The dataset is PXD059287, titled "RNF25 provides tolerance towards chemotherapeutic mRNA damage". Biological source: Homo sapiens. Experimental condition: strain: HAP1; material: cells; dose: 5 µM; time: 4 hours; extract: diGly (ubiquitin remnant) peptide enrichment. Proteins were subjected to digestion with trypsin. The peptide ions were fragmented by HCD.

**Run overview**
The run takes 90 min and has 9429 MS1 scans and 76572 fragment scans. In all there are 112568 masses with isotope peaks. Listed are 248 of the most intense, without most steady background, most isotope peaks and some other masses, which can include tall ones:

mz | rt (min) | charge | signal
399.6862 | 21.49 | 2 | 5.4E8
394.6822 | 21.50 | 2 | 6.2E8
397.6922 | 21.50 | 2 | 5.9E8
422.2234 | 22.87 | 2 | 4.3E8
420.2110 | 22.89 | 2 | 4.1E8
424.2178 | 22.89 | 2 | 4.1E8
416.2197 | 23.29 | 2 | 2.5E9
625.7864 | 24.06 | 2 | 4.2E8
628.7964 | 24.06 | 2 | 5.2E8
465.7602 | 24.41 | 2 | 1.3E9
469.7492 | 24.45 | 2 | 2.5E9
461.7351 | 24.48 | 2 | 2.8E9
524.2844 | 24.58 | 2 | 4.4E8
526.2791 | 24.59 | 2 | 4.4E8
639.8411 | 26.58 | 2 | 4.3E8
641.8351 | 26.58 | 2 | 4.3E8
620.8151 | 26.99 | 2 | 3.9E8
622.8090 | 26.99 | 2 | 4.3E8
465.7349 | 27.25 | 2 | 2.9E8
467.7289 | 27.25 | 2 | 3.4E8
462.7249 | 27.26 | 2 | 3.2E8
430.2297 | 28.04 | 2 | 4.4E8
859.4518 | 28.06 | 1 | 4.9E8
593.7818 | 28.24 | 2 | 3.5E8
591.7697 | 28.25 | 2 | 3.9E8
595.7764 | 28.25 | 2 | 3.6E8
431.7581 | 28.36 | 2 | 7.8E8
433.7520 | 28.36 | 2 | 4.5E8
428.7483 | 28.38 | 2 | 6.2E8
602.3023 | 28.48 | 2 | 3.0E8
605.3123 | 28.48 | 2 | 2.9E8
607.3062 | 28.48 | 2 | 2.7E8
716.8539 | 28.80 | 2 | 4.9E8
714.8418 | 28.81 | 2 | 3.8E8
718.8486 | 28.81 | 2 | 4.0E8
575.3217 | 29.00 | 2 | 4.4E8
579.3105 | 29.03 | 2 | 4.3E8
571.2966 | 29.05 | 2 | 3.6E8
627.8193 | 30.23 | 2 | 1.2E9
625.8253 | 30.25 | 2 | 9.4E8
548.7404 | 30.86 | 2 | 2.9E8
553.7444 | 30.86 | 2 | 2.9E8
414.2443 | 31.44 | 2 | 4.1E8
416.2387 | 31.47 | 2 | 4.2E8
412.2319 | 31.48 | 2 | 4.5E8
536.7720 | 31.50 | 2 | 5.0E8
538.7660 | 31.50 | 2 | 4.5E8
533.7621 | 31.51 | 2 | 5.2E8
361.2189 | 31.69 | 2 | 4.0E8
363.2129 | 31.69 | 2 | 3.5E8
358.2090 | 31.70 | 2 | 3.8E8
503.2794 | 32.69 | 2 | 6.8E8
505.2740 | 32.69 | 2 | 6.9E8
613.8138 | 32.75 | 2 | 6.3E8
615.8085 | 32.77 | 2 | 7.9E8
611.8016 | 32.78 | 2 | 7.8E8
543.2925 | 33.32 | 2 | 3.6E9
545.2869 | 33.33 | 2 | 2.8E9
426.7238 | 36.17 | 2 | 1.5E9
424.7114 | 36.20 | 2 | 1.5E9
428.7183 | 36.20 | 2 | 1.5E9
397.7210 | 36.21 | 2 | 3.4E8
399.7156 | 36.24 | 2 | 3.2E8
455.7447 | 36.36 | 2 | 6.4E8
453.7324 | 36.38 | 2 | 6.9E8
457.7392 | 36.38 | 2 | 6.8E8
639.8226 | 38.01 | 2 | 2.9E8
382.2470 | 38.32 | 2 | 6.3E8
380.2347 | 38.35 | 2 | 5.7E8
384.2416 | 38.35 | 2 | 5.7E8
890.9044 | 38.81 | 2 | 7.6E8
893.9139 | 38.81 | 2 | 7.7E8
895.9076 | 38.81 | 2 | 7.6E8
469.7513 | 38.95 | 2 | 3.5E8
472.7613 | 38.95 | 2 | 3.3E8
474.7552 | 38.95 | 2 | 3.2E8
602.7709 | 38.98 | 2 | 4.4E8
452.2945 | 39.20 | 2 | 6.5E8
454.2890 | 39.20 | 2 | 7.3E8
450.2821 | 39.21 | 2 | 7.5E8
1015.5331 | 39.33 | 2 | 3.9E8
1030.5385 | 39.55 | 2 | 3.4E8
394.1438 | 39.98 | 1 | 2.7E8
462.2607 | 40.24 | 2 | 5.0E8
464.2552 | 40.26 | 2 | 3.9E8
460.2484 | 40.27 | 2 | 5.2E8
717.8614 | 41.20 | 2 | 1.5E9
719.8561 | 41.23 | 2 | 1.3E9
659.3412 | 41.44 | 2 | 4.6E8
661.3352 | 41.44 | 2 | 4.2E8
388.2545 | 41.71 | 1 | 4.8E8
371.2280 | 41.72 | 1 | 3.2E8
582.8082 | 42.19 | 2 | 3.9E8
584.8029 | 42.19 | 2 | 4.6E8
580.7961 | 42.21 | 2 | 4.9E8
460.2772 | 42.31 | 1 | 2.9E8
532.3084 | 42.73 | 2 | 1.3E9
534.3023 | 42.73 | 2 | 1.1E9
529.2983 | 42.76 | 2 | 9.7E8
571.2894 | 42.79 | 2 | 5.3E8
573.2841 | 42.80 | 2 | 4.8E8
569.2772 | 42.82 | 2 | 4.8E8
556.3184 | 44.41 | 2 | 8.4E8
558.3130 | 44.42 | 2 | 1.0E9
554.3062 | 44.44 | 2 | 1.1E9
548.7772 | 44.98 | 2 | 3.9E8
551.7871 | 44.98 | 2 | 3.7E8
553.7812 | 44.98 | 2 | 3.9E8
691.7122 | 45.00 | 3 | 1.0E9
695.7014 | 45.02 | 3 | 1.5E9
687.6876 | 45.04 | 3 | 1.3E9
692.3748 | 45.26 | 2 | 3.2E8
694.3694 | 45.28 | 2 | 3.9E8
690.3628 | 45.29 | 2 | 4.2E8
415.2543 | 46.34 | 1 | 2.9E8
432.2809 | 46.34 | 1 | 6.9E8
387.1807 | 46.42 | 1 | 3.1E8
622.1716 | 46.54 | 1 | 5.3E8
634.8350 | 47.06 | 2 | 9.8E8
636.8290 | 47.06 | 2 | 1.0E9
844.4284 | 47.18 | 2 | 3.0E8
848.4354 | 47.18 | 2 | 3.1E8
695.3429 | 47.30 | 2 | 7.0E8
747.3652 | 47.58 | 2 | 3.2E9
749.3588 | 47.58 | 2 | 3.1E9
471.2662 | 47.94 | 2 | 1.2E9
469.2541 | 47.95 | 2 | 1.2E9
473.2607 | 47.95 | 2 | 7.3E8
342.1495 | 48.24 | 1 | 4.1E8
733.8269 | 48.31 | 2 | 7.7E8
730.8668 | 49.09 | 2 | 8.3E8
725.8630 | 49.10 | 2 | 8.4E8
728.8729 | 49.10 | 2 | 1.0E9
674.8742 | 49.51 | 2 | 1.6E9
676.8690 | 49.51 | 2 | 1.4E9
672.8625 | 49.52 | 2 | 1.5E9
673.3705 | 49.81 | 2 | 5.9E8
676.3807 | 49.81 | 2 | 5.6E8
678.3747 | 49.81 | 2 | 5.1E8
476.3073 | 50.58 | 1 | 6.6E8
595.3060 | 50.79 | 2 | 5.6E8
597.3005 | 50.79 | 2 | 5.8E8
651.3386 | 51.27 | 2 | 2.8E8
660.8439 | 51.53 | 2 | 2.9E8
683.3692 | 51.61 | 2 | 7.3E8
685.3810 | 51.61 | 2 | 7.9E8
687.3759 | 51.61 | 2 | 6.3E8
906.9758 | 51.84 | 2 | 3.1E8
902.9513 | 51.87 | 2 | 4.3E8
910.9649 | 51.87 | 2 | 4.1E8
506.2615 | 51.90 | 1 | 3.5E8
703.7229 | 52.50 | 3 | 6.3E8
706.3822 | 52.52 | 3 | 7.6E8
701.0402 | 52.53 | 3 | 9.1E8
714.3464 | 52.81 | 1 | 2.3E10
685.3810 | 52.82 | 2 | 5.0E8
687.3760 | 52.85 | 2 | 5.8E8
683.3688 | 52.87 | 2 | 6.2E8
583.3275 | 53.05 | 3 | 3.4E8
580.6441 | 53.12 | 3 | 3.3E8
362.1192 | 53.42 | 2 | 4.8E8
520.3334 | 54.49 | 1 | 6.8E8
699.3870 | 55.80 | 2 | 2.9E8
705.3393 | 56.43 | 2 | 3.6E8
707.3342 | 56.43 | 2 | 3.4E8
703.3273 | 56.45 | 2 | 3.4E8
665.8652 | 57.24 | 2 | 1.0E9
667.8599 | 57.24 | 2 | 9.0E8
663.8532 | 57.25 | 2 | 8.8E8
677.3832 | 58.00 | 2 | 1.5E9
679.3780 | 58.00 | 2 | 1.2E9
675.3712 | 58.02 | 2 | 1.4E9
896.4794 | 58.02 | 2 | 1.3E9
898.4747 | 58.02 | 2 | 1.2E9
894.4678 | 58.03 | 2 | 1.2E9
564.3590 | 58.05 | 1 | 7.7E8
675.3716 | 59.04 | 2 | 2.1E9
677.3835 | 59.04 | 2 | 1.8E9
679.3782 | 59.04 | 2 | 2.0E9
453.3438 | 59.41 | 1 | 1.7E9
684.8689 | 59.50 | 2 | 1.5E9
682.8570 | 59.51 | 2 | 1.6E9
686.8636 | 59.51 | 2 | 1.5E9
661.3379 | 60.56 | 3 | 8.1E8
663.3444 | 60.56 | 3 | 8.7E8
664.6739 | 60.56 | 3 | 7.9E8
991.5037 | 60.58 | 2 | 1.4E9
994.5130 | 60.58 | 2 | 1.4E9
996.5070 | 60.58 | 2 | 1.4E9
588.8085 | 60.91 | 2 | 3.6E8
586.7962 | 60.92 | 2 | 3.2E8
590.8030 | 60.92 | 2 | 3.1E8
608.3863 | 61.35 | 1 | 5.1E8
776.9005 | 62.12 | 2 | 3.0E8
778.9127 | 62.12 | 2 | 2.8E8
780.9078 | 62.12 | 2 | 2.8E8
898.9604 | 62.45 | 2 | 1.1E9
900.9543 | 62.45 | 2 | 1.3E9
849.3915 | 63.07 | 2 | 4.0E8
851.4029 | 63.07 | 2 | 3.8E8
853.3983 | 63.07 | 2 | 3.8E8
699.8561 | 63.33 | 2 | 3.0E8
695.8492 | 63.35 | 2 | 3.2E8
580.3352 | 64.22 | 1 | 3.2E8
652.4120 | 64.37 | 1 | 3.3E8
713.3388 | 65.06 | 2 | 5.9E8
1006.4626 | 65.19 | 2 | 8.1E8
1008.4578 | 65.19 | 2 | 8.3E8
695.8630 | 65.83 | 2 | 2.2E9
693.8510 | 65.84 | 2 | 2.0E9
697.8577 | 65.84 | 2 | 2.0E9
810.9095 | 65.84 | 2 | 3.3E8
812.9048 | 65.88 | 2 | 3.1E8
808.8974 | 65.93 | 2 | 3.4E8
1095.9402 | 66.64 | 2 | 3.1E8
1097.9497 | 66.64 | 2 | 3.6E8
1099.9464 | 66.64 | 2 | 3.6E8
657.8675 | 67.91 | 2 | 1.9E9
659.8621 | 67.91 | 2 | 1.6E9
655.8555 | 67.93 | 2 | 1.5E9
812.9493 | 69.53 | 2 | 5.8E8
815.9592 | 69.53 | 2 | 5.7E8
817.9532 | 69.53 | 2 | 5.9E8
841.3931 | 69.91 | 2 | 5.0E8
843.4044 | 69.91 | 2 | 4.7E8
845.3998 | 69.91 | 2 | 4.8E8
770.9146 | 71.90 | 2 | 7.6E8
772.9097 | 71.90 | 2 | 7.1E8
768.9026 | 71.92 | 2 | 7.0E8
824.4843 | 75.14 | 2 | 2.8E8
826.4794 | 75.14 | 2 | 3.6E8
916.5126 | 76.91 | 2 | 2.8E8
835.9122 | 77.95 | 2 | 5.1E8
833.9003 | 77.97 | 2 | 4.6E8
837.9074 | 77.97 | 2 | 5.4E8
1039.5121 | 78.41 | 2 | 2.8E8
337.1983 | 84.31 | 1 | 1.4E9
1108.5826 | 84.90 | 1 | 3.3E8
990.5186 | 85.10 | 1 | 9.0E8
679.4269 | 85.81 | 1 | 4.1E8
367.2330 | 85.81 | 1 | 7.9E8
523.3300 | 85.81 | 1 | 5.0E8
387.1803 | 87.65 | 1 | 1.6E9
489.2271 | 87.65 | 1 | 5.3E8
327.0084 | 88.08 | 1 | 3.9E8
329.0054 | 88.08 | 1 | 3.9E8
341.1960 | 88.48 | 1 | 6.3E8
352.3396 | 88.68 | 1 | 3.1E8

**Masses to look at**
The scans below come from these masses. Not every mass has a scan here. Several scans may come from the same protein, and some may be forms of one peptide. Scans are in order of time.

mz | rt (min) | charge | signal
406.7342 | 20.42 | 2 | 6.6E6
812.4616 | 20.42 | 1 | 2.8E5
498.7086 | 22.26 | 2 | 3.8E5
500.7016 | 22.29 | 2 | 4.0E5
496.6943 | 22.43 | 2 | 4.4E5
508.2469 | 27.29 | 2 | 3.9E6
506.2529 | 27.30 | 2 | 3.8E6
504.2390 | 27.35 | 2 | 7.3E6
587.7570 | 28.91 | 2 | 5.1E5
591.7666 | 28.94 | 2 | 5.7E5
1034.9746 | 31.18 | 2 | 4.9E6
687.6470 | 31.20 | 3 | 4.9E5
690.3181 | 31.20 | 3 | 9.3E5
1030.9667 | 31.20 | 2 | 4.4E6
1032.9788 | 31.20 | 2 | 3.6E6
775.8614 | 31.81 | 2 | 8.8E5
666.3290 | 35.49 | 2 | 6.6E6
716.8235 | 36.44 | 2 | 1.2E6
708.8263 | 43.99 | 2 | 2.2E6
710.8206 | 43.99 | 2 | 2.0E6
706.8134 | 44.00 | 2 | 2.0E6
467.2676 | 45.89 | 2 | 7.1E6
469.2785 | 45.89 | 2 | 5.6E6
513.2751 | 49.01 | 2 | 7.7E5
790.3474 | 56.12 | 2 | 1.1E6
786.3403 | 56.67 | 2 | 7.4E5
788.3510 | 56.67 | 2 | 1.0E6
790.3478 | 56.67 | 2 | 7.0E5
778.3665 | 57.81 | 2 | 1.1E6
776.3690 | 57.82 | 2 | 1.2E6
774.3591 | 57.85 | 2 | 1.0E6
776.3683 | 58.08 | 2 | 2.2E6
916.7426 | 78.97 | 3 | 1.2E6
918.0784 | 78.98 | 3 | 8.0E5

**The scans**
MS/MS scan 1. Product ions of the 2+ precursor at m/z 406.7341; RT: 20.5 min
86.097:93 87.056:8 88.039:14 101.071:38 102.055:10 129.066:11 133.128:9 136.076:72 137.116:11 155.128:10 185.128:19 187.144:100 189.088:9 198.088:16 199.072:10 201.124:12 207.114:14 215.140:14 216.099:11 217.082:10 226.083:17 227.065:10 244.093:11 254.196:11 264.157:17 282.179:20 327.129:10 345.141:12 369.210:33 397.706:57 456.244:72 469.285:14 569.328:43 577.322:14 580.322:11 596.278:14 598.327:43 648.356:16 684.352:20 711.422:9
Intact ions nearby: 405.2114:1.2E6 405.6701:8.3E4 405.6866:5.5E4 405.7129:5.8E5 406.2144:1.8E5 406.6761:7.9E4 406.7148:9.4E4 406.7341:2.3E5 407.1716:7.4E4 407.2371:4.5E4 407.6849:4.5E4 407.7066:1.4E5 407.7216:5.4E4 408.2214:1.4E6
Suggested sequence: TLESQVK[Label:13C(6)15N(2)] [0.85]
Peak identities:
mz,ion
86.097,imm. L/I
101.071,imm. Q
102.055,imm. E
137.116,y1-H2O
155.128,y1
187.144,a2
215.140,b2
254.196,y2
327.129,int ESQ-H2O
345.141,int ESQ
469.285,y4
580.322,y5-H2O
598.327,y5
711.422,y6

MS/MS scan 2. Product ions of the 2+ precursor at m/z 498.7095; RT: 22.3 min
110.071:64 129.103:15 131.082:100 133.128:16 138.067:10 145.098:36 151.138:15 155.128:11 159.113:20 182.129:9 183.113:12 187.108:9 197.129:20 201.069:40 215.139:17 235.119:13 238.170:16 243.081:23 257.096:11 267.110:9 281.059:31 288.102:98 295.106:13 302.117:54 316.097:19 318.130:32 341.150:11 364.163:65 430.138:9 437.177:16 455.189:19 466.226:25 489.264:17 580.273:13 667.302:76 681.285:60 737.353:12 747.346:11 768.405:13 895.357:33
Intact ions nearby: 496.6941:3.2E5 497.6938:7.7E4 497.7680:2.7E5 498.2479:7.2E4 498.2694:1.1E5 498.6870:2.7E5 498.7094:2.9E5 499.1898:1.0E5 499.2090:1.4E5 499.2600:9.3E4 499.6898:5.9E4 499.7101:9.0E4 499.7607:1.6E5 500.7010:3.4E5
Suggested sequence: TC[+125.0477]SNC[+125.0477]SK[+4.0251] [0.90]
Peak identities:
mz,ion
133.128,y1-H2O
151.138,y1
238.170,y2
302.117,a2
430.138,int C[+125.0477]SN
466.226,y3
580.273,y4
667.302,y5
895.357,y6

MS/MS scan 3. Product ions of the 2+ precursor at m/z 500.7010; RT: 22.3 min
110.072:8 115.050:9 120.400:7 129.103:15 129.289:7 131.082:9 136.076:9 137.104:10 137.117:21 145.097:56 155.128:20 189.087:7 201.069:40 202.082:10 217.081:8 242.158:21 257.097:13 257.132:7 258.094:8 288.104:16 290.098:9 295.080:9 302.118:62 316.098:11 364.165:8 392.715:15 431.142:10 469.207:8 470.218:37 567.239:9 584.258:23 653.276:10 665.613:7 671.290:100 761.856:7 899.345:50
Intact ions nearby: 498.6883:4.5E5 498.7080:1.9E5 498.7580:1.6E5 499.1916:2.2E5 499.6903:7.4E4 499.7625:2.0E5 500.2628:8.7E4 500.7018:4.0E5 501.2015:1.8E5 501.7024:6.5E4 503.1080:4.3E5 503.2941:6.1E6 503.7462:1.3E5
Against scan 2, the neutral mass is about 3.98 Da heavier. Moved by the same mass: that scan's y2 to 242.158, y3 to 470.218, y4 to 584.258, y5 to 671.290, y6 to 899.345.
Suggested sequence: TC[+125.0477]SNC[+125.0477]SK[+8.0142] [0.90]
Peak identities:
mz,ion
137.117,y1-H2O
155.128,y1
202.082,int SN
242.158,y2
302.118,a2
316.098,int C[+125.0477]S
470.218,y3
567.239,y4-NH3
584.258,y4
653.276,y5-H2O
671.290,y5
899.345,y6

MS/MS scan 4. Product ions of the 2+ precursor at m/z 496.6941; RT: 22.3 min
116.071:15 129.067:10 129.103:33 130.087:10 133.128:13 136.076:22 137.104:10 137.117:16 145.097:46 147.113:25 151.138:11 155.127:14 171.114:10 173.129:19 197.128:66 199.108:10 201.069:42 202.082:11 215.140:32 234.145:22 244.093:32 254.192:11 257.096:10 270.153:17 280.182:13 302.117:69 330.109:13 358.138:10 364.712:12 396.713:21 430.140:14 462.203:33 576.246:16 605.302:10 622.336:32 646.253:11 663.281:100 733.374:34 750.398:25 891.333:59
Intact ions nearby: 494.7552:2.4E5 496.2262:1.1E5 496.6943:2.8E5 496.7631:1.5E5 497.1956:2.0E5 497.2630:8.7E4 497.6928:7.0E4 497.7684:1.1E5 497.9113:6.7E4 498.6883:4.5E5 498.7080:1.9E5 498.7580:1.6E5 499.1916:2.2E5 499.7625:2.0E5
Compared with scan 2, the neutral mass is about 4.03 Da lighter. Moved by the same mass: that scan's y1 to 147.113, y2 to 234.145, y3 to 462.203, y4 to 576.246, y5 to 663.281.
Suggested sequence: TC[+125.0477]SNC[+125.0477]SK [0.90]
Peak identities:
mz,ion
129.103,y1-H2O
130.087,y1-NH3
147.113,y1
234.145,y2
302.117,a2
330.109,b2
430.140,int C[+125.0477]SN
462.203,y3
576.246,y4
646.253,y5-NH3
663.281,y5
891.333,y6

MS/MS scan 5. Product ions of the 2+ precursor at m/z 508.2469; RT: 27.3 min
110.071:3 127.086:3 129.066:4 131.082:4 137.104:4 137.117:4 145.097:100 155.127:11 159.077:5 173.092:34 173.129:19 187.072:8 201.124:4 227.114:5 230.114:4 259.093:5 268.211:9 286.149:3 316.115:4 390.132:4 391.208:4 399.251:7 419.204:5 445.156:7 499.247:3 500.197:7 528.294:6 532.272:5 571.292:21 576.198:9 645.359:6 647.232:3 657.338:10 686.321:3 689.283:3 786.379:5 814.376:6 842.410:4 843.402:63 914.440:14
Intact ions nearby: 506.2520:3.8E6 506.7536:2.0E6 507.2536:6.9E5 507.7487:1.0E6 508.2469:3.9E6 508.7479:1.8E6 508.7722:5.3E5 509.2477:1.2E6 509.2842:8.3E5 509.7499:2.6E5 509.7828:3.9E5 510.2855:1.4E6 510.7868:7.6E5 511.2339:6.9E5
Suggested sequence: TAGEEEMIK[Label:13C(6)15N(2)] [0.99]
Peak identities:
mz,ion
129.066,int AG
137.117,y1-H2O
145.097,a2
155.127,y1
159.077,int GE-CO
173.092,b2
187.072,int GE
230.114,b3
259.093,int EE
268.211,y2
316.115,int GEE
390.132,int EEM
399.251,y3
445.156,int GEEE
499.247,parent-H2O²⁺
528.294,y4
657.338,y5
786.379,y6
843.402,y7
914.440,y8

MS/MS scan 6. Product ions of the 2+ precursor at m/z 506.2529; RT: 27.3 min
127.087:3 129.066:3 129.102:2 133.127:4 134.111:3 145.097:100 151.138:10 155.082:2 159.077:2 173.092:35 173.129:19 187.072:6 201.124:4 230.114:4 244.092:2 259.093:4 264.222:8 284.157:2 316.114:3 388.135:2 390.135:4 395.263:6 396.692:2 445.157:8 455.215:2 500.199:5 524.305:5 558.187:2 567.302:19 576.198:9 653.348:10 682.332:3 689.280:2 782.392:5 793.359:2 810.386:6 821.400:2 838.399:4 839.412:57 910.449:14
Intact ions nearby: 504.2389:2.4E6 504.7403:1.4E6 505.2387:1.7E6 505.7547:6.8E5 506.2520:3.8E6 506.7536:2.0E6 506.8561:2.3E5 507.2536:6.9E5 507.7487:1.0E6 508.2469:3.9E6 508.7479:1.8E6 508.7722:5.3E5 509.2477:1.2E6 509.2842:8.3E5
Against scan 5, the neutral mass is about 3.99 Da lighter. Shared peaks include scan 5's b2 and b3. Shifted by that mass: scan 5's y1 to 151.138, y2 to 264.222, y3 to 395.263, y4 to 524.305, y5 to 653.348.
Suggested sequence: TAGEEEMIK[Label:2H(4)] [0.99]
Peak identities:
mz,ion
129.066,int AG
133.127,y1-H2O
134.111,y1-NH3
145.097,a2
151.138,y1
155.082,b2-H2O
159.077,int GE-CO
173.092,b2
187.072,int GE
230.114,b3
259.093,int EE
264.222,y2
316.114,int GEE
388.135,int EEE
390.135,int EEM
395.263,y3
445.157,int GEEE
524.305,y4
653.348,y5
782.392,y6
821.400,y7-H2O
839.412,y7
910.449,y8

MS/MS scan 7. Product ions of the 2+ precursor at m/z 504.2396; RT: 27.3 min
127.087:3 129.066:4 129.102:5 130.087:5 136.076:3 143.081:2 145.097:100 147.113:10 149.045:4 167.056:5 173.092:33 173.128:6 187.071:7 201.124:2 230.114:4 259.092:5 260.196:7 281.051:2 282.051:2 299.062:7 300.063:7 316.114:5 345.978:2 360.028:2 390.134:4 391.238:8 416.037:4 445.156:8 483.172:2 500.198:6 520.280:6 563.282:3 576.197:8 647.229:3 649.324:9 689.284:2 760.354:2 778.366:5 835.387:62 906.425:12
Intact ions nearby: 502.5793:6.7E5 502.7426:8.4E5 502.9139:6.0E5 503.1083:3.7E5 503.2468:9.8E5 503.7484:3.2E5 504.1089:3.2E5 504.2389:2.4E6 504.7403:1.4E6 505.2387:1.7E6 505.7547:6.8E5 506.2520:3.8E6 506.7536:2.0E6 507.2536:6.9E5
Against scan 6, this peptide measures about 4.03 Da lighter. Shared peaks include scan 6's b2 and b3. Moved by the same mass: scan 6's y1 to 147.113, y2 to 260.196, y3 to 391.238, y4 to 520.280, y5 to 649.324.
Suggested sequence: TAGEEEMIK [0.99]
Peak identities:
mz,ion
129.066,int AG
129.102,y1-H2O
130.087,y1-NH3
145.097,a2
147.113,y1
173.092,b2
187.071,int GE
230.114,b3
259.092,int EE
260.196,y2
316.114,int GEE
390.134,int EEM
391.238,y3
445.156,int GEEE
520.280,y4
649.324,y5
760.354,y6-H2O
778.366,y6
835.387,y7
906.425,y8

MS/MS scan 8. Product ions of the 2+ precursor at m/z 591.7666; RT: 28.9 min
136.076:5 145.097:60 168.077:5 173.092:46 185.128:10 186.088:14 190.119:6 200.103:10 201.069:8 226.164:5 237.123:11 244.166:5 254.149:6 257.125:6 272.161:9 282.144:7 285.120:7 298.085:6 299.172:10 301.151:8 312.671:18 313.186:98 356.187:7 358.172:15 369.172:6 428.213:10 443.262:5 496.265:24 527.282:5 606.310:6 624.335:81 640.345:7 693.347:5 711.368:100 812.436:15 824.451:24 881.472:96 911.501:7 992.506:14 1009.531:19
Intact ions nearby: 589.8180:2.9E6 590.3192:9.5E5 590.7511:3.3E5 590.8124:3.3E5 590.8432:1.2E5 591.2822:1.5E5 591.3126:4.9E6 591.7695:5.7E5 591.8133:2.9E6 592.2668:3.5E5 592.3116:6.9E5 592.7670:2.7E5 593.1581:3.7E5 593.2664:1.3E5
Suggested sequence: unidentified

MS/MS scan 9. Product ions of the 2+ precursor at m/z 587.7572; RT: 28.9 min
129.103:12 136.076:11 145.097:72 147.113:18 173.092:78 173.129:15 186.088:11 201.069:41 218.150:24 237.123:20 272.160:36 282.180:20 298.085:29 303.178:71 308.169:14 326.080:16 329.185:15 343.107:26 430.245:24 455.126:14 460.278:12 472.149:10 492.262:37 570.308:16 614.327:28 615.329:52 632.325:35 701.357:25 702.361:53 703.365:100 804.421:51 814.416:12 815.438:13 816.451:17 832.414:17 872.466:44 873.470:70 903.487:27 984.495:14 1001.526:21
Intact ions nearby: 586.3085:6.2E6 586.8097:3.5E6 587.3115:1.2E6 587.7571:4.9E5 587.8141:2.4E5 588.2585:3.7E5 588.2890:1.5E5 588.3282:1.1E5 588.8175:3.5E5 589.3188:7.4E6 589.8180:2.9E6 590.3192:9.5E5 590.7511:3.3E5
Suggested sequence: C[+125.0477]NEAGDIEAK [0.90]
Peak identities:
mz,ion
129.103,y1-H2O
147.113,y1
201.069,a1
218.150,y2
326.080,b2-NH3
329.185,y3-H2O
343.107,b2
455.126,b3-NH3
460.278,y4
472.149,b3
632.325,y6
703.365,y7
832.414,y8

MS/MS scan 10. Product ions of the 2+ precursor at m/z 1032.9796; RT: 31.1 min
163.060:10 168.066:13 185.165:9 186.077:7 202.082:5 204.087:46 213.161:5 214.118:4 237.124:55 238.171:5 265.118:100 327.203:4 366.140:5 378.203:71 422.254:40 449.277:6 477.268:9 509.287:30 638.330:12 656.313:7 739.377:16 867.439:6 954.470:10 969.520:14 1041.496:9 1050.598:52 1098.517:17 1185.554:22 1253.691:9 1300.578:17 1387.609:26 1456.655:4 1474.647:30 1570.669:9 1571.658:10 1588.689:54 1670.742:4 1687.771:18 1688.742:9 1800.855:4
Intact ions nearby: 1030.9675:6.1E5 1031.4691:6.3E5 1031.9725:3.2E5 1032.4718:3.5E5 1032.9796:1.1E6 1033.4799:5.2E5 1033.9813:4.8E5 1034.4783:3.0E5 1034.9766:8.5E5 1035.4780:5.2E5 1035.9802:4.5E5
Suggested sequence: TYLVNSSDSGSSQTESPSSK[Label:2H(4)] [0.99]
Peak identities:
mz,ion
185.165,int LV-CO
202.082,int NS
213.161,int LV
214.118,int VN
237.124,a2
238.171,y2
265.118,b2
327.203,int LVN
378.203,b3
422.254,y4
449.277,a4
477.268,b4
509.287,y5
638.330,y6
739.377,y7
867.439,y8
954.470,y9
1041.496,y10
1098.517,y11
1185.554,y12
1300.578,y13
1387.609,y14
1456.655,y15-H2O
1474.647,y15
1570.669,y16-H2O
1571.658,y16-NH3
1588.689,y16
1670.742,y17-NH3
1687.771,y17
1800.855,y18

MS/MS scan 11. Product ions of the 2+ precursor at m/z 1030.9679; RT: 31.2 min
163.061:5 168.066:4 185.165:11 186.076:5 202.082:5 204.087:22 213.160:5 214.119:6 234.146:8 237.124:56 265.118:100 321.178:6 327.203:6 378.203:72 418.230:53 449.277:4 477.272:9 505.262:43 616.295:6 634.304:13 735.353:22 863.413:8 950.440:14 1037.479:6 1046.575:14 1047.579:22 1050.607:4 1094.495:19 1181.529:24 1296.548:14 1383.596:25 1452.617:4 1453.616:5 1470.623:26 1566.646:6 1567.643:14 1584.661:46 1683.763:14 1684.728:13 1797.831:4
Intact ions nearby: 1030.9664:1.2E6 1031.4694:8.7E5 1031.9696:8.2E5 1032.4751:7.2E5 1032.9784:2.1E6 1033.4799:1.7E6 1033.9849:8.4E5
Relative to scan 10, the neutral mass is about 4.02 Da lighter. The peaks in common include that scan's b2, b3 and b4. Moved by the same mass: scan 10's y2 to 234.146, y4 to 418.230, y5 to 505.262, y6 to 634.304, y7 to 735.353.
Suggested sequence: TYLVNSSDSGSSQTESPSSK [0.99]
Peak identities:
mz,ion
185.165,int LV-CO
202.082,int NS
213.160,int LV
214.119,int VN
234.146,y2
237.124,a2
265.118,b2
321.178,y3
327.203,int LVN
378.203,b3
418.230,y4
449.277,a4
477.272,b4
505.262,y5
616.295,y6-H2O
634.304,y6
735.353,y7
863.413,y8
950.440,y9
1037.479,y10
1094.495,y11
1181.529,y12
1296.548,y13
1383.596,y14
1452.617,y15-H2O
1453.616,y15-H2O iso1
1470.623,y15
1566.646,y16-H2O
1567.643,y16-NH3
1584.661,y16

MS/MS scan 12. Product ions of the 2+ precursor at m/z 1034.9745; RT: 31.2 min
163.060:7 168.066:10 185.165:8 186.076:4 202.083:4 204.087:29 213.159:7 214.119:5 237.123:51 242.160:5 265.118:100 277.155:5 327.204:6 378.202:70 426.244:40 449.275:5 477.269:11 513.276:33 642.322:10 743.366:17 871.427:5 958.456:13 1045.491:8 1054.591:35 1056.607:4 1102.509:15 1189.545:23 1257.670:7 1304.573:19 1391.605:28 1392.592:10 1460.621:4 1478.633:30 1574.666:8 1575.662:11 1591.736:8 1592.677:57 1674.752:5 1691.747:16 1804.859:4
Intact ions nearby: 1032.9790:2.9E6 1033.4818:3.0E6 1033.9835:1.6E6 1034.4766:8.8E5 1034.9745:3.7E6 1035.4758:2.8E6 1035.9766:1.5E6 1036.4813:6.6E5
Relative to scan 11, the neutral mass is about 8.01 Da heavier. The peaks in common include scan 11's b2, b3 and b4. Shifted by that mass: that scan's y2 to 242.160, y4 to 426.244, y5 to 513.276, y6 to 642.322, y7 to 743.366.
Suggested sequence: TYLVNSSDSGSSQTESPSSK[Label:13C(6)15N(2)] [0.99]
Peak identities:
mz,ion
185.165,int LV-CO
202.083,int NS
213.159,int LV
214.119,int VN
237.123,a2
242.160,y2
265.118,b2
277.155,int YL
327.204,int LVN
378.202,b3
426.244,y4
449.275,a4
477.269,b4
513.276,y5
642.322,y6
743.366,y7
871.427,y8
958.456,y9
1045.491,y10
1102.509,y11
1189.545,y12
1304.573,y13
1391.605,y14
1460.621,y15-H2O
1478.633,y15
1574.666,y16-H2O
1575.662,y16-NH3
1592.677,y16
1691.747,y17

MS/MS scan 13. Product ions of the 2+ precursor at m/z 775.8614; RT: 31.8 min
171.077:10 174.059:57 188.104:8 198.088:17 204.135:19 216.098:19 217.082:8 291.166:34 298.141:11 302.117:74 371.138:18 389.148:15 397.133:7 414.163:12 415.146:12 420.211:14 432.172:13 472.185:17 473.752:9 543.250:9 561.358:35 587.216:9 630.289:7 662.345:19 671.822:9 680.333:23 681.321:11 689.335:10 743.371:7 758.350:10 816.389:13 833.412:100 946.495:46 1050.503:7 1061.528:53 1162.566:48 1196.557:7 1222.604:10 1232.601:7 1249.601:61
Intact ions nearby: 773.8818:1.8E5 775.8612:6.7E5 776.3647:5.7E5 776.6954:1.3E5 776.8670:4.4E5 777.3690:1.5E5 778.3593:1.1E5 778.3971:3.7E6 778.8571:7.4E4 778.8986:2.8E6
Suggested sequence: [Acetyl]-MQSTDLGNK[GG]ESGK [0.99]
Peak identities:
mz,ion
174.059,b1
188.104,int QS-CO
198.088,int QS-H2O
204.135,y2
216.098,int QS
217.082,int TD
291.166,y3
302.117,b2
371.138,b3-H2O
389.148,b3
420.211,y4
432.172,int QSTD
472.185,b4-H2O
473.752,y8²⁺
543.250,int GNK[GG]E
587.216,b5-H2O
662.345,y5
680.333,y12-H2O²⁺
689.335,y12²⁺
816.389,y7-NH3
833.412,y7
946.495,y8
1061.528,y9
1162.566,y10
1249.601,y11

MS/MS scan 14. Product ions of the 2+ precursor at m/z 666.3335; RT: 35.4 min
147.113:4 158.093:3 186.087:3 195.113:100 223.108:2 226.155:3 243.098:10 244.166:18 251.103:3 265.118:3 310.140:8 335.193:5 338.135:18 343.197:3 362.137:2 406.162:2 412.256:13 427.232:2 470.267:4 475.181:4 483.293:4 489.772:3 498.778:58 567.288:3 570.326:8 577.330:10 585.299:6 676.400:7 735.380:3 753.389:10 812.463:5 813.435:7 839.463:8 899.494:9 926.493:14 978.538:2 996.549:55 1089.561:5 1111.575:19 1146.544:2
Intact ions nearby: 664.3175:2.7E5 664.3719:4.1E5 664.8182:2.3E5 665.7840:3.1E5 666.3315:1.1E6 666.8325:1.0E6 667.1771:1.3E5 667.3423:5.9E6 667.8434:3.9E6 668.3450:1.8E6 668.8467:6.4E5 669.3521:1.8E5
Suggested sequence: [Acetyl]-AEYSYVK[GG]STK [0.90]
Peak identities:
mz,ion
147.113,y1
243.098,b2
335.193,y3
406.162,b3
475.181,b4-H2O
577.330,y4
676.400,y5
839.463,y6
926.493,y7
1089.561,y8

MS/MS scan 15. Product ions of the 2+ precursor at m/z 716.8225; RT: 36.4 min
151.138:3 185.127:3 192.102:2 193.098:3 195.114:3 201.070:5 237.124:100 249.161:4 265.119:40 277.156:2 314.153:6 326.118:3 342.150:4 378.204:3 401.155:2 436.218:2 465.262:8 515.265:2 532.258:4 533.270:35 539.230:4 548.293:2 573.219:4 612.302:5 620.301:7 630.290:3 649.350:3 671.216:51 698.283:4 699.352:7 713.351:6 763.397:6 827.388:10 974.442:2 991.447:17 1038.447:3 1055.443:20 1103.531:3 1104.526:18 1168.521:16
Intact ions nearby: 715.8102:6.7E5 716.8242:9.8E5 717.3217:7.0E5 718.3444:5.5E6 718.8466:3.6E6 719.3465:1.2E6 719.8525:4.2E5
Suggested sequence: TYLC[+125.0477]NTM[+15.9949]GQEK[+4.0251] [0.90]
Peak identities:
mz,ion
151.138,y1
237.124,a2
249.161,int YL-CO
265.119,b2
277.156,int YL
314.153,int LC[+125.0477]-CO
342.150,int LC[+125.0477]
378.204,b3
465.262,y4
612.302,y5
649.350,y6-CH4SO
713.351,y6
827.388,y7
991.447,y8-CH4SO
1055.443,y8
1104.526,y9-CH4SO
1168.521,y9

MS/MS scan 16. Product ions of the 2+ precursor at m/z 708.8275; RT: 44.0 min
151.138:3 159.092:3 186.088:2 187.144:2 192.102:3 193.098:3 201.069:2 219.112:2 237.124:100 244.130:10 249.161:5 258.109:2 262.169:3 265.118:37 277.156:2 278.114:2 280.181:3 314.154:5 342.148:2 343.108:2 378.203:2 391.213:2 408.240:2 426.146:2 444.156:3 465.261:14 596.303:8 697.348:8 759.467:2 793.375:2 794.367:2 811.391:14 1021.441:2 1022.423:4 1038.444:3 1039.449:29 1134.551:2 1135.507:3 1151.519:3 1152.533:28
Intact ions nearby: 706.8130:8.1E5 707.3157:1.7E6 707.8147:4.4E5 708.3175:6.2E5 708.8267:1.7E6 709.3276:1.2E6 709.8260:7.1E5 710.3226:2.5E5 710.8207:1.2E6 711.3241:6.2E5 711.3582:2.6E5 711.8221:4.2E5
Compared with scan 15, the neutral mass is about 15.99 Da lighter. Recurring here: scan 15's b2, b3, y1 and y4. Moved by the same mass: scan 15's y5 to 596.303, y6 to 697.348, y7 to 811.391, y8 to 1039.449, y9 to 1152.533.
Suggested sequence: TYLC[+125.0477]NTMGQEK[+4.0251] [0.90]
Peak identities:
mz,ion
151.138,y1
186.088,int GQ
237.124,a2
249.161,int YL-CO
258.109,int QE
262.169,y2-H2O
265.118,b2
277.156,int YL
280.181,y2
314.154,int LC[+125.0477]-CO
342.148,int LC[+125.0477]
343.108,int C[+125.0477]N
378.203,b3
391.213,y3-NH3
408.240,y3
426.146,int C[+125.0477]NT-H2O
444.156,int C[+125.0477]NT
465.261,y4
596.303,y5
697.348,y6
794.367,y7-NH3
811.391,y7
1021.441,y8-H2O
1022.423,y8-NH3
1039.449,y8
1135.507,y9-NH3
1152.533,y9

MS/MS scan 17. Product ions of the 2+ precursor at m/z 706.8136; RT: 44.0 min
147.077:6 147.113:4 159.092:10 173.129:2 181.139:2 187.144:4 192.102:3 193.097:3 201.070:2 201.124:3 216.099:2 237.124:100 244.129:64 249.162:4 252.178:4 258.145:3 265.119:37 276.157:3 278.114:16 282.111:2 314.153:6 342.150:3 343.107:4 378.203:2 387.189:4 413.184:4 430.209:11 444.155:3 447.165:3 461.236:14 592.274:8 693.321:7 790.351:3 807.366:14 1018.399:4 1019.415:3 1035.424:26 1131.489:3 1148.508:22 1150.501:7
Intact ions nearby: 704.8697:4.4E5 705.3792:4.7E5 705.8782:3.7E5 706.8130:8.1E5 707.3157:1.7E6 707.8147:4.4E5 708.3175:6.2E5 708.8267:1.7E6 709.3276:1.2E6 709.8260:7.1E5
Relative to scan 16, the neutral mass is about 4.03 Da lighter. The peaks in common include that scan's b2 and b3. Shifted by that mass: scan 16's y1 to 147.113, y2 to 276.157, y4 to 461.236, y5 to 592.274, y6 to 693.321.
Suggested sequence: TYLC[+125.0477]NTMGQEK [0.90]
Peak identities:
mz,ion
147.113,y1
216.099,int NT
237.124,a2
258.145,y2-H2O
265.119,b2
276.157,y2
314.153,int LC[+125.0477]-CO
342.150,int LC[+125.0477]
343.107,int C[+125.0477]N
378.203,b3
387.189,y3-NH3
444.155,int C[+125.0477]NT
461.236,y4
592.274,y5
693.321,y6
807.366,y7
1018.399,y8-NH3
1035.424,y8
1131.489,y9-NH3
1148.508,y9

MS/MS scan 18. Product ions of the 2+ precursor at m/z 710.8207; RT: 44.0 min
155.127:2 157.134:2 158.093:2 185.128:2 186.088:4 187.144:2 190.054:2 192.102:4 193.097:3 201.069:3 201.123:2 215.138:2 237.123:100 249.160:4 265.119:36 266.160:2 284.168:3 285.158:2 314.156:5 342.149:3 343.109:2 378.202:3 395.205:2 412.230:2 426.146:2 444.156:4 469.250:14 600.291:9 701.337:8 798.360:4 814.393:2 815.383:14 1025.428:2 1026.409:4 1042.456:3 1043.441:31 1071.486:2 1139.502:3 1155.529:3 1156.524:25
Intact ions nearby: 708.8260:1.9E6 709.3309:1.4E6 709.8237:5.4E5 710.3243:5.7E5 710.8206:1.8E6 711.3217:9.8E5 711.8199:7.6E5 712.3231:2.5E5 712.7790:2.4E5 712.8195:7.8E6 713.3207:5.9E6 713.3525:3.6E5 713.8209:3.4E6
Against scan 17, this peptide measures about 8.01 Da heavier. Shared peaks include that scan's b2 and b3. Moved by the same mass: that scan's y1 to 155.127, y2 to 284.168, y4 to 469.250, y5 to 600.291, y6 to 701.337.
Suggested sequence: TYLC[+125.0477]NTMGQEK[+8.0142] [0.90]
Peak identities:
mz,ion
155.127,y1
158.093,int GQ-CO
186.088,int GQ
237.123,a2
265.119,b2
266.160,y2-H2O
284.168,y2
314.156,int LC[+125.0477]-CO
342.149,int LC[+125.0477]
343.109,int C[+125.0477]N
378.202,b3
395.205,y3-NH3
412.230,y3
426.146,int C[+125.0477]NT-H2O
444.156,int C[+125.0477]NT
469.250,y4
600.291,y5
701.337,y6
798.360,y7-NH3
815.383,y7
1025.428,y8-H2O
1026.409,y8-NH3
1043.441,y8
1139.502,y9-NH3
1156.524,y9

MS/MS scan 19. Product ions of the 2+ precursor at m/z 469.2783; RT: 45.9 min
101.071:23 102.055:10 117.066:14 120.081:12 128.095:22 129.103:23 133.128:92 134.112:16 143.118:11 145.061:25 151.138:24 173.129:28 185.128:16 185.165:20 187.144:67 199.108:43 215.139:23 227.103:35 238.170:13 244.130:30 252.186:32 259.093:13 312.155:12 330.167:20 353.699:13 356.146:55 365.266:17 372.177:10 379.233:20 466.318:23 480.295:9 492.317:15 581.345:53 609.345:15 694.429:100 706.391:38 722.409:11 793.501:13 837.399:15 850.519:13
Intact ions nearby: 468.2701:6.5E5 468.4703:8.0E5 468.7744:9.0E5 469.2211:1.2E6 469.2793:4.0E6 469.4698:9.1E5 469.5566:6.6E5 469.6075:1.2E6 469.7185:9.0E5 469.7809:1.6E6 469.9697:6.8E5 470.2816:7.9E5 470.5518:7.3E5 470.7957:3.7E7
Suggested sequence: SGVLDTLTK[Label:2H(4)] [0.99]
Peak identities:
mz,ion
117.066,a2
133.128,y1-H2O
134.112,y1-NH3
145.061,b2
151.138,y1
244.130,b3
252.186,y2
312.155,int LDT-H2O
330.167,int LDT
365.266,y3
466.318,y4
581.345,y5
694.429,y6
793.501,y7
850.519,y8

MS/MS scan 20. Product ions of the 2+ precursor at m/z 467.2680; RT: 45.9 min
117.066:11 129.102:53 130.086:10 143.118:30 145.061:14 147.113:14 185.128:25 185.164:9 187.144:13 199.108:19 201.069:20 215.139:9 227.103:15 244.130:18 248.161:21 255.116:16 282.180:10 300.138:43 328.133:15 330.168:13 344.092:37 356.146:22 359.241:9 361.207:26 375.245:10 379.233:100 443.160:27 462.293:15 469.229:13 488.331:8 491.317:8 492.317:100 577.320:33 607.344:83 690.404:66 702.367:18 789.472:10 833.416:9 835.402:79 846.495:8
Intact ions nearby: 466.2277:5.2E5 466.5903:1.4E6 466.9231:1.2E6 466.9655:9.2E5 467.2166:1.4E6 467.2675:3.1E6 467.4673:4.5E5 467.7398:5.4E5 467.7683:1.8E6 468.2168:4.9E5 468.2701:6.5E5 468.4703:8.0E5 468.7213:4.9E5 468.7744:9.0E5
Compared with scan 19, the neutral mass is about 4.02 Da lighter. Recurring here: scan 19's b2 and b3. Moved by the same mass: scan 19's y1 to 147.113, y2 to 248.161, y4 to 462.293, y5 to 577.320, y6 to 690.404.
Suggested sequence: SGVLDTLTK [0.99]
Peak identities:
mz,ion
117.066,a2
129.102,y1-H2O
130.086,y1-NH3
145.061,b2
147.113,y1
244.130,b3
248.161,y2
330.168,int LDT
462.293,y4
577.320,y5
690.404,y6
789.472,y7
846.495,y8

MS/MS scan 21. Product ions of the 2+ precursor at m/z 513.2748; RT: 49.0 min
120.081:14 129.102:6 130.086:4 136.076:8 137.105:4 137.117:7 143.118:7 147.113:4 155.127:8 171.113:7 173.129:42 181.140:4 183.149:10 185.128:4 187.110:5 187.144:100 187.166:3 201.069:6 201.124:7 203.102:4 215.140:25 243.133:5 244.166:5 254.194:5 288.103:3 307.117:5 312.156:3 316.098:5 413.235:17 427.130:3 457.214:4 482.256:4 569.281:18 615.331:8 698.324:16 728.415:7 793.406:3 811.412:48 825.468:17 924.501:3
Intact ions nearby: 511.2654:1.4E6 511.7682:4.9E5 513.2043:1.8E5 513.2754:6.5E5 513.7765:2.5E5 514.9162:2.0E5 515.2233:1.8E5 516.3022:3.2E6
Suggested sequence: TLLESC[+125.0477]VK[+8.0142] [0.90]
Peak identities:
mz,ion
137.117,y1-H2O
155.127,y1
187.144,a2
215.140,b2
243.133,int LE
254.194,y2
288.103,int SC[+125.0477]-CO
316.098,int SC[+125.0477]
482.256,y3
569.281,y4
698.324,y5
793.406,y6-H2O
811.412,y6
924.501,y7

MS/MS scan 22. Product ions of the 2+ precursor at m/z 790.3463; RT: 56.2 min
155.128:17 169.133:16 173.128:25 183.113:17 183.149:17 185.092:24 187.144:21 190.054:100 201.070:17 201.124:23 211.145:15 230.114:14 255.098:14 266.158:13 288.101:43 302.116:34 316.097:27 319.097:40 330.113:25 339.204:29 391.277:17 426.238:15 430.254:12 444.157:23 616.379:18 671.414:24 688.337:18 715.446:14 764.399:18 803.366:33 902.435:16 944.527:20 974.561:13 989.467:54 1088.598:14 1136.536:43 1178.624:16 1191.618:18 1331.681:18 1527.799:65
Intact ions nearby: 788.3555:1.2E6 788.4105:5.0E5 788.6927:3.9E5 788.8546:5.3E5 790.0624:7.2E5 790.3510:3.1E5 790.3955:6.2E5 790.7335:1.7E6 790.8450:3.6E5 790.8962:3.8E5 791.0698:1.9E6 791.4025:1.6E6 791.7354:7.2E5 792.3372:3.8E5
Suggested sequence: SC[+125.0477]QFSVDEEFQK[+8.0142] [0.90]
Peak identities:
mz,ion
155.128,y1
266.158,y2-NH3
288.101,a2
316.097,b2
430.254,y3
444.157,b3
688.337,y5
803.366,y6
902.435,y7
989.467,y8
1136.536,y9

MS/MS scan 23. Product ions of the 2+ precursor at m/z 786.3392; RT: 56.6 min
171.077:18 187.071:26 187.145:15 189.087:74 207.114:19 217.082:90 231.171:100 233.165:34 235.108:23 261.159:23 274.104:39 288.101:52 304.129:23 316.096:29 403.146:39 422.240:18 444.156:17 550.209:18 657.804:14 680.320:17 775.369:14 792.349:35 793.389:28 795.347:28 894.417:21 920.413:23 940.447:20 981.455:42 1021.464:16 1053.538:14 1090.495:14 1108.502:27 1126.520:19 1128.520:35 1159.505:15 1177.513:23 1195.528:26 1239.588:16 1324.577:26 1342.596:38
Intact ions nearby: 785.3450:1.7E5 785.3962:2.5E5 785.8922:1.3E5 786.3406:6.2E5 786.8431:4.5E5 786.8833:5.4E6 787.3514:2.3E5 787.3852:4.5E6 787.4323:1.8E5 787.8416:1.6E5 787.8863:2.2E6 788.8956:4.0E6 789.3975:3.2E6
Compared with scan 22, the neutral mass is about 8.01 Da lighter. Shared peaks include that scan's b2 and b3. Moved by the same mass: scan 22's y3 to 422.240, y5 to 680.320, y6 to 795.347, y7 to 894.417, y8 to 981.455.
Suggested sequence: SC[+125.0477]QFSVDEEFQK [0.90]
Peak identities:
mz,ion
288.101,a2
316.096,b2
422.240,y3
444.156,b3
680.320,y5
795.347,y6
894.417,y7
981.455,y8
1128.520,y9

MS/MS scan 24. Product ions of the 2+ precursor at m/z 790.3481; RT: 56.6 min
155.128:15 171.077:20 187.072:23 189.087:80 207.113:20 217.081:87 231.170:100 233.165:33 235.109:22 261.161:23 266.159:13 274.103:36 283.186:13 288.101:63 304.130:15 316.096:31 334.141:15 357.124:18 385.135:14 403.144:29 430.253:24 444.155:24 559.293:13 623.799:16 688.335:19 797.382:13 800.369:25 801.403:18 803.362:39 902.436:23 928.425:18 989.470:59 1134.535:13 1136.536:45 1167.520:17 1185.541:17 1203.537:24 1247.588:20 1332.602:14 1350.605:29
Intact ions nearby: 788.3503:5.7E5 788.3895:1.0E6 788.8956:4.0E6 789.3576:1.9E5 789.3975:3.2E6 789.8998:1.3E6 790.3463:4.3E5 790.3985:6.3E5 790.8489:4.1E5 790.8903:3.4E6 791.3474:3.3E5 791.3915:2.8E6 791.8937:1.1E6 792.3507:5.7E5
The same precursor as scan 22 and at about the same time. The peaks in common include scan 22's b3, y1, y3, y5, y6, y7, y8 and y9.
Suggested sequence: SC[+125.0477]QFSVDEEFQK[+8.0142] [0.90]
Peak identities:
mz,ion
155.128,y1
266.159,y2-NH3
283.186,y2
288.101,a2
316.096,b2
430.253,y3
444.155,b3
559.293,y4
623.799,y10-H2O²⁺
688.335,y5
803.362,y6
902.436,y7
989.470,y8
1136.536,y9
1247.588,y10-NH3

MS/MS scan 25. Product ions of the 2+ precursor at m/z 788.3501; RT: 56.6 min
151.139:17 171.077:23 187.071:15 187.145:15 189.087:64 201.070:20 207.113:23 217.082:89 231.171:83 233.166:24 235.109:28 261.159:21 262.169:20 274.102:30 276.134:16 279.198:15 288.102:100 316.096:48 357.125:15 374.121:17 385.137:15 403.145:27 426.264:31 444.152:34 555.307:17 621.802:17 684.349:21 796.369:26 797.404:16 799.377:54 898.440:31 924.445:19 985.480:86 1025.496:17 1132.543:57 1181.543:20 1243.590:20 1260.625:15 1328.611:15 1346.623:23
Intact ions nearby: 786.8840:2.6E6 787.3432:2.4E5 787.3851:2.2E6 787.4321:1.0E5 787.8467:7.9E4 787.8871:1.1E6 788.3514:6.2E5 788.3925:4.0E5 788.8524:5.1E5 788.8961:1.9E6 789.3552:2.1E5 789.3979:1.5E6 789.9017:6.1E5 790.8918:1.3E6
Relative to scan 23, this peptide measures about 4.02 Da heavier. The peaks in common include that scan's b2 and b3. Moved by the same mass: that scan's y3 to 426.264, y5 to 684.349, y6 to 799.377, y7 to 898.440, y8 to 985.480.
Suggested sequence: SC[+125.0477]QFSVDEEFQK[+4.0251] [0.90]
Peak identities:
mz,ion
151.139,y1
207.113,int FS-CO
235.109,int FS
262.169,y2-NH3
276.134,int QF
279.198,y2
288.102,a2
316.096,b2
357.125,int C[+125.0477]Q
374.121,int DEE
426.264,y3
444.152,b3
555.307,y4
621.802,y10-H2O²⁺
684.349,y5
799.377,y6
898.440,y7
985.480,y8
1132.543,y9
1243.590,y10-NH3
1260.625,y10

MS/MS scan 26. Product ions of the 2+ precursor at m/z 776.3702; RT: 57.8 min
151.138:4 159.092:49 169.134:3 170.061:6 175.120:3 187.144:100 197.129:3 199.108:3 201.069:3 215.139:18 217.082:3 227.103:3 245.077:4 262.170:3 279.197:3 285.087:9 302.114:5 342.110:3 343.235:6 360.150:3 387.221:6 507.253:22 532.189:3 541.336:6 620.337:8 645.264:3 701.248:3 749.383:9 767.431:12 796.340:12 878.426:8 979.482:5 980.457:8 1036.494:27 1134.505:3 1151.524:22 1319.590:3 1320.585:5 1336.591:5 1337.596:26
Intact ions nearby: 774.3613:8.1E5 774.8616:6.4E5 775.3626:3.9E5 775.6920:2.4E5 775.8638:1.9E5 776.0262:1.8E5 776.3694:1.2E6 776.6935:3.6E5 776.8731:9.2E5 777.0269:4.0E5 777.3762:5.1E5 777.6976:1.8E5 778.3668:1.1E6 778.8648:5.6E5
Suggested sequence: TIWDGTEEIC[+125.0477]QK[+4.0251] [0.90]
Peak identities:
mz,ion
151.138,y1
159.092,imm. W
187.144,a2
197.129,b2-H2O
215.139,b2
262.170,y2-NH3
279.197,y2
302.114,int WD
507.253,y3
620.337,y4
749.383,y5
878.426,y6
979.482,y7
1036.494,y8
1134.505,y9-NH3
1151.524,y9
1319.590,y10-H2O
1320.585,y10-NH3
1337.596,y10

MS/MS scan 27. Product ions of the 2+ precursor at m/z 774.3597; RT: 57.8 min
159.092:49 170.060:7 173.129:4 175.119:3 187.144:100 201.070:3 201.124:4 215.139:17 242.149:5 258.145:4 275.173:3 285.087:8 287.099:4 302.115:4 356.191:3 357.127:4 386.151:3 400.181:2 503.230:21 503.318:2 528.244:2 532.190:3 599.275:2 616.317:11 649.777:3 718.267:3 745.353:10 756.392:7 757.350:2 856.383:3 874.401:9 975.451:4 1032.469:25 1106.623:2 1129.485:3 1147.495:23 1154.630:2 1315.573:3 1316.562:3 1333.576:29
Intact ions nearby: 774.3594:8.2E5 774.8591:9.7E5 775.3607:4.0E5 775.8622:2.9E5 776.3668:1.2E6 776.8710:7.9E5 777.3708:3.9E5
Relative to scan 26, the neutral mass is about 4.02 Da lighter. The peaks in common include scan 26's b2. Moved by the same mass: scan 26's y2 to 275.173, y3 to 503.230, y4 to 616.317, y5 to 745.353, y6 to 874.401.
Suggested sequence: TIWDGTEEIC[+125.0477]QK [0.90]
Peak identities:
mz,ion
159.092,imm. W
187.144,a2
215.139,b2
258.145,y2-NH3
275.173,y2
302.115,int WD
357.127,int C[+125.0477]Q
503.230,y3
616.317,y4
745.353,y5
856.383,y6-H2O
874.401,y6
975.451,y7
1032.469,y8
1129.485,y9-H2O
1147.495,y9
1315.573,y10-H2O
1316.562,y10-NH3
1333.576,y10

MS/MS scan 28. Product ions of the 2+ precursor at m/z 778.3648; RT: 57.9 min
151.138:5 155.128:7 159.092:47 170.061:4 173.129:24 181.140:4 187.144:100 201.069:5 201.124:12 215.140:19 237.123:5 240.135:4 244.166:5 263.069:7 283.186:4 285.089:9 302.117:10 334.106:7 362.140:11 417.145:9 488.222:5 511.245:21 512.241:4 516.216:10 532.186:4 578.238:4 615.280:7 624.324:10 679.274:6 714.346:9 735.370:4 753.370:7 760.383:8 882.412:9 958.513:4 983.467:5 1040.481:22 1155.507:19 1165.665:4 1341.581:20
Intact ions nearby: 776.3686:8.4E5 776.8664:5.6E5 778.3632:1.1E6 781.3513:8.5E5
Relative to scan 27, the neutral mass is about 8.01 Da heavier. The peaks in common include that scan's b2. Shifted by that mass: that scan's y2 to 283.186, y3 to 511.245, y4 to 624.324, y5 to 753.370, y6 to 882.412.
Suggested sequence: TIWDGTEEIC[+125.0477]QK[+8.0142] [0.90]
Peak identities:
mz,ion
155.128,y1
159.092,imm. W
187.144,a2
215.140,b2
283.186,y2
302.117,int WD
511.245,y3
624.324,y4
753.370,y5
882.412,y6
983.467,y7
1040.481,y8
1155.507,y9
1341.581,y10

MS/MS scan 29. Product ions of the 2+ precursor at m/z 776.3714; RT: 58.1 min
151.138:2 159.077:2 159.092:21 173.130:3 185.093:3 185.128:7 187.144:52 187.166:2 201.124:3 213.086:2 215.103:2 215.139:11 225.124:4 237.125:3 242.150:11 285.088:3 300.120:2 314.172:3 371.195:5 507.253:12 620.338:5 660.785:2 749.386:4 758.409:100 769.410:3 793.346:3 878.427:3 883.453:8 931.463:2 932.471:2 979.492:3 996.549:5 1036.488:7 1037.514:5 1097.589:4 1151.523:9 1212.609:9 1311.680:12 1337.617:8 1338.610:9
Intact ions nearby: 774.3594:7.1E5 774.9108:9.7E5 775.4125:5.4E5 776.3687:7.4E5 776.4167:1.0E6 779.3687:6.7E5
The same precursor as scan 26 and at about the same time. Recurring here: that scan's y1, y3, y4, y5, y6, y8, y9 and y10.
Suggested sequence: TIWDGTEEIC[+125.0477]QK[+4.0251] [0.90]
Peak identities:
mz,ion
151.138,y1
159.092,imm. W
187.144,a2
215.139,b2
507.253,y3
620.338,y4
660.785,y10-NH3²⁺
749.386,y5
878.427,y6
1036.488,y8
1151.523,y9
1337.617,y10
1338.610,y10 iso1

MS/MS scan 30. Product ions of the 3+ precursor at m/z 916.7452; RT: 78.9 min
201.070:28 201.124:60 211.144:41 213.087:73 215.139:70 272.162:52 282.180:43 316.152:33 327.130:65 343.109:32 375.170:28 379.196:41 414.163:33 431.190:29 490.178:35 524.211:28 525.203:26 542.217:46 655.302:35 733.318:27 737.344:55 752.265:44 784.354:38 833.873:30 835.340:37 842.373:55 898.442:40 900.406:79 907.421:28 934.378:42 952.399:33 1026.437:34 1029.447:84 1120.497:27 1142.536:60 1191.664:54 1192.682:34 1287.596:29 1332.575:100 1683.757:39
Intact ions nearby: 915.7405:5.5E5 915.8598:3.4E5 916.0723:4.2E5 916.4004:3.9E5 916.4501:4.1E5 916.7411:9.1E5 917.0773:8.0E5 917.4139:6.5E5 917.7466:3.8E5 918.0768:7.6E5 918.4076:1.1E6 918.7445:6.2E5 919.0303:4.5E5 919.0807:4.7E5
Suggested sequence: TVDFC[+125.0477]NFIPDNSQLEYTQEC[+125.0477]K[+4.0251] [0.90]
Peak identities:
mz,ion
201.124,b2
316.152,b3
327.130,int PDN
379.196,y2
414.163,int PDNS
490.178,int FC[+125.0477]N
655.302,int PDNSQL
737.344,y5
833.873,y13-NH3²⁺
842.373,y13²⁺
900.406,y6
934.378,b7-H2O
952.399,b7
1029.447,y7
1142.536,y8
1683.757,y13

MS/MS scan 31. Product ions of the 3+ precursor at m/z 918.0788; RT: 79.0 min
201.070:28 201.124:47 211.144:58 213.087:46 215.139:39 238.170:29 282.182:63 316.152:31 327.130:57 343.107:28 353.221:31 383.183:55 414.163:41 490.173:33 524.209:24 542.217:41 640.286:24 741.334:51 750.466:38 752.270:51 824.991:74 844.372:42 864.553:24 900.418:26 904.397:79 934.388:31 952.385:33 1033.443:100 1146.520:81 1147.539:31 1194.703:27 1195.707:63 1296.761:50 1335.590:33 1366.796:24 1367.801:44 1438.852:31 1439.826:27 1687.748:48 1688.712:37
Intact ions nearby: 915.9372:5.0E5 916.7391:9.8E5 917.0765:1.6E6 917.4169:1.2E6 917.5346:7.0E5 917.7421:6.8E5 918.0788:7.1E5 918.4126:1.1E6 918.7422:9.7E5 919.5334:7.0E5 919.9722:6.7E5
Relative to scan 30, this peptide measures about 4.00 Da heavier. Shared peaks include that scan's b2, b3 and b7. Shifted by that mass: scan 30's y5 to 741.334, y6 to 904.397, y7 to 1033.443, y8 to 1146.520, y13 to 1687.748.
Suggested sequence: TVDFC[+125.0477]NFIPDNSQLEYTQEC[+125.0477]K[+8.0142] [0.90]
Peak identities:
mz,ion
201.124,b2
316.152,b3
327.130,int PDN
383.183,y2
414.163,int PDNS
490.173,int FC[+125.0477]N
640.286,y4
741.334,y5
844.372,y13²⁺
904.397,y6
934.388,b7-H2O
952.385,b7
1033.443,y7
1146.520,y8
1687.748,y13

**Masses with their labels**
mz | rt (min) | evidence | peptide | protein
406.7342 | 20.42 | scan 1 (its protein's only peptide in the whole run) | TLESQVK[Label:13C(6)15N(2)] | TSBP1 (or a close relative) (rests on one peptide)
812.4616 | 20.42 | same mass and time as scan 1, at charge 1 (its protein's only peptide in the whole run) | TLESQVK[Label:13C(6)15N(2)] | TSBP1 (or a close relative) (rests on one peptide)
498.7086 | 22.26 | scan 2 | TC[+125.0477]SNC[+125.0477]SK[+4.0251] | ZMYM1
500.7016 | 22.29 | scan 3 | TC[+125.0477]SNC[+125.0477]SK[+8.0142] | ZMYM1
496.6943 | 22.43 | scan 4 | TC[+125.0477]SNC[+125.0477]SK | ZMYM1
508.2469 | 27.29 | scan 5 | TAGEEEMIK[Label:13C(6)15N(2)] | FRG1
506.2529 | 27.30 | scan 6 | TAGEEEMIK[Label:2H(4)] | FRG1
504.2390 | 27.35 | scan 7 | TAGEEEMIK | FRG1
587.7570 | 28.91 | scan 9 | C[+125.0477]NEAGDIEAK | FRG1
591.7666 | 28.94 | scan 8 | no label | -
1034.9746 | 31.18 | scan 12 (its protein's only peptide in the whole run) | TYLVNSSDSGSSQTESPSSK[Label:13C(6)15N(2)] | KATNBL1 (rests on one peptide)
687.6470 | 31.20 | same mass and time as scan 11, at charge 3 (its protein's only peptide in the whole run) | TYLVNSSDSGSSQTESPSSK | KATNBL1 (rests on one peptide)
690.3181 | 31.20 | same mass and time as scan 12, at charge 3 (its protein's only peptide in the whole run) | TYLVNSSDSGSSQTESPSSK[Label:13C(6)15N(2)] | KATNBL1 (rests on one peptide)
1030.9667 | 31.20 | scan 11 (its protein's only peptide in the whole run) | TYLVNSSDSGSSQTESPSSK | KATNBL1 (rests on one peptide)
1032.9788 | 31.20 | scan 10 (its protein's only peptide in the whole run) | TYLVNSSDSGSSQTESPSSK[Label:2H(4)] | KATNBL1 (rests on one peptide)
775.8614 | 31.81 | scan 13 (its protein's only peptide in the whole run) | [Acetyl]-MQSTDLGNK[GG]ESGK | TBC1D31 (rests on one peptide)
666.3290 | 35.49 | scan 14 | [Acetyl]-AEYSYVK[GG]STK | FRG1
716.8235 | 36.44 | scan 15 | TYLC[+125.0477]NTM[+15.9949]GQEK[+4.0251] | ZMYM1
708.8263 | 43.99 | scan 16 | TYLC[+125.0477]NTMGQEK[+4.0251] | ZMYM1
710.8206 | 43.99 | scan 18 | TYLC[+125.0477]NTMGQEK[+8.0142] | ZMYM1
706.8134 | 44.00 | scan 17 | TYLC[+125.0477]NTMGQEK | ZMYM1
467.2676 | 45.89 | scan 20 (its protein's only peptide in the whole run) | SGVLDTLTK | MYCBP (rests on one peptide)
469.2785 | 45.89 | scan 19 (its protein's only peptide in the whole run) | SGVLDTLTK[Label:2H(4)] | MYCBP (rests on one peptide)
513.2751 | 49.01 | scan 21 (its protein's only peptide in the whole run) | TLLESC[+125.0477]VK[+8.0142] | URB1 (rests on one peptide)
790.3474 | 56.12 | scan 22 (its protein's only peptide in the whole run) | SC[+125.0477]QFSVDEEFQK[+8.0142] | GTF2E2 (rests on one peptide)
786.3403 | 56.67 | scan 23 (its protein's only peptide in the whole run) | SC[+125.0477]QFSVDEEFQK | GTF2E2 (rests on one peptide)
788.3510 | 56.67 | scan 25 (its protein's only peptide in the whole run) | SC[+125.0477]QFSVDEEFQK[+4.0251] | GTF2E2 (rests on one peptide)
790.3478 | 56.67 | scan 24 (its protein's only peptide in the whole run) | SC[+125.0477]QFSVDEEFQK[+8.0142] | GTF2E2 (rests on one peptide)
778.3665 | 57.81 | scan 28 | TIWDGTEEIC[+125.0477]QK[+8.0142] | ZMYM1
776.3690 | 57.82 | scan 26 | TIWDGTEEIC[+125.0477]QK[+4.0251] | ZMYM1
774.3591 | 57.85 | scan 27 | TIWDGTEEIC[+125.0477]QK | ZMYM1
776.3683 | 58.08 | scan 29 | TIWDGTEEIC[+125.0477]QK[+4.0251] | ZMYM1
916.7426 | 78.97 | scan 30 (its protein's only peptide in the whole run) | TVDFC[+125.0477]NFIPDNSQLEYTQEC[+125.0477]K[+4.0251] | RMC1 (rests on one peptide)
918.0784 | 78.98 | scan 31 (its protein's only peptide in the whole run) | TVDFC[+125.0477]NFIPDNSQLEYTQEC[+125.0477]K[+8.0142] | RMC1 (rests on one peptide)

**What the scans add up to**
- Scans 2, 3, 4, 15, 16, 17, 18, 26, 27, 28 and 29: 3 peptides of Zinc finger MYM-type protein 1 (ZMYM1, Q5SVZ6). These scans cover residues 134-140, 911-922 and 1095-1105 of its 1142 residues.
- Scans 5, 6, 7, 9 and 14: 3 peptides of Protein FRG1 (FRG1, Q14331). These scans cover residues 2-11, 159-168 and 171-179 of its 258 residues.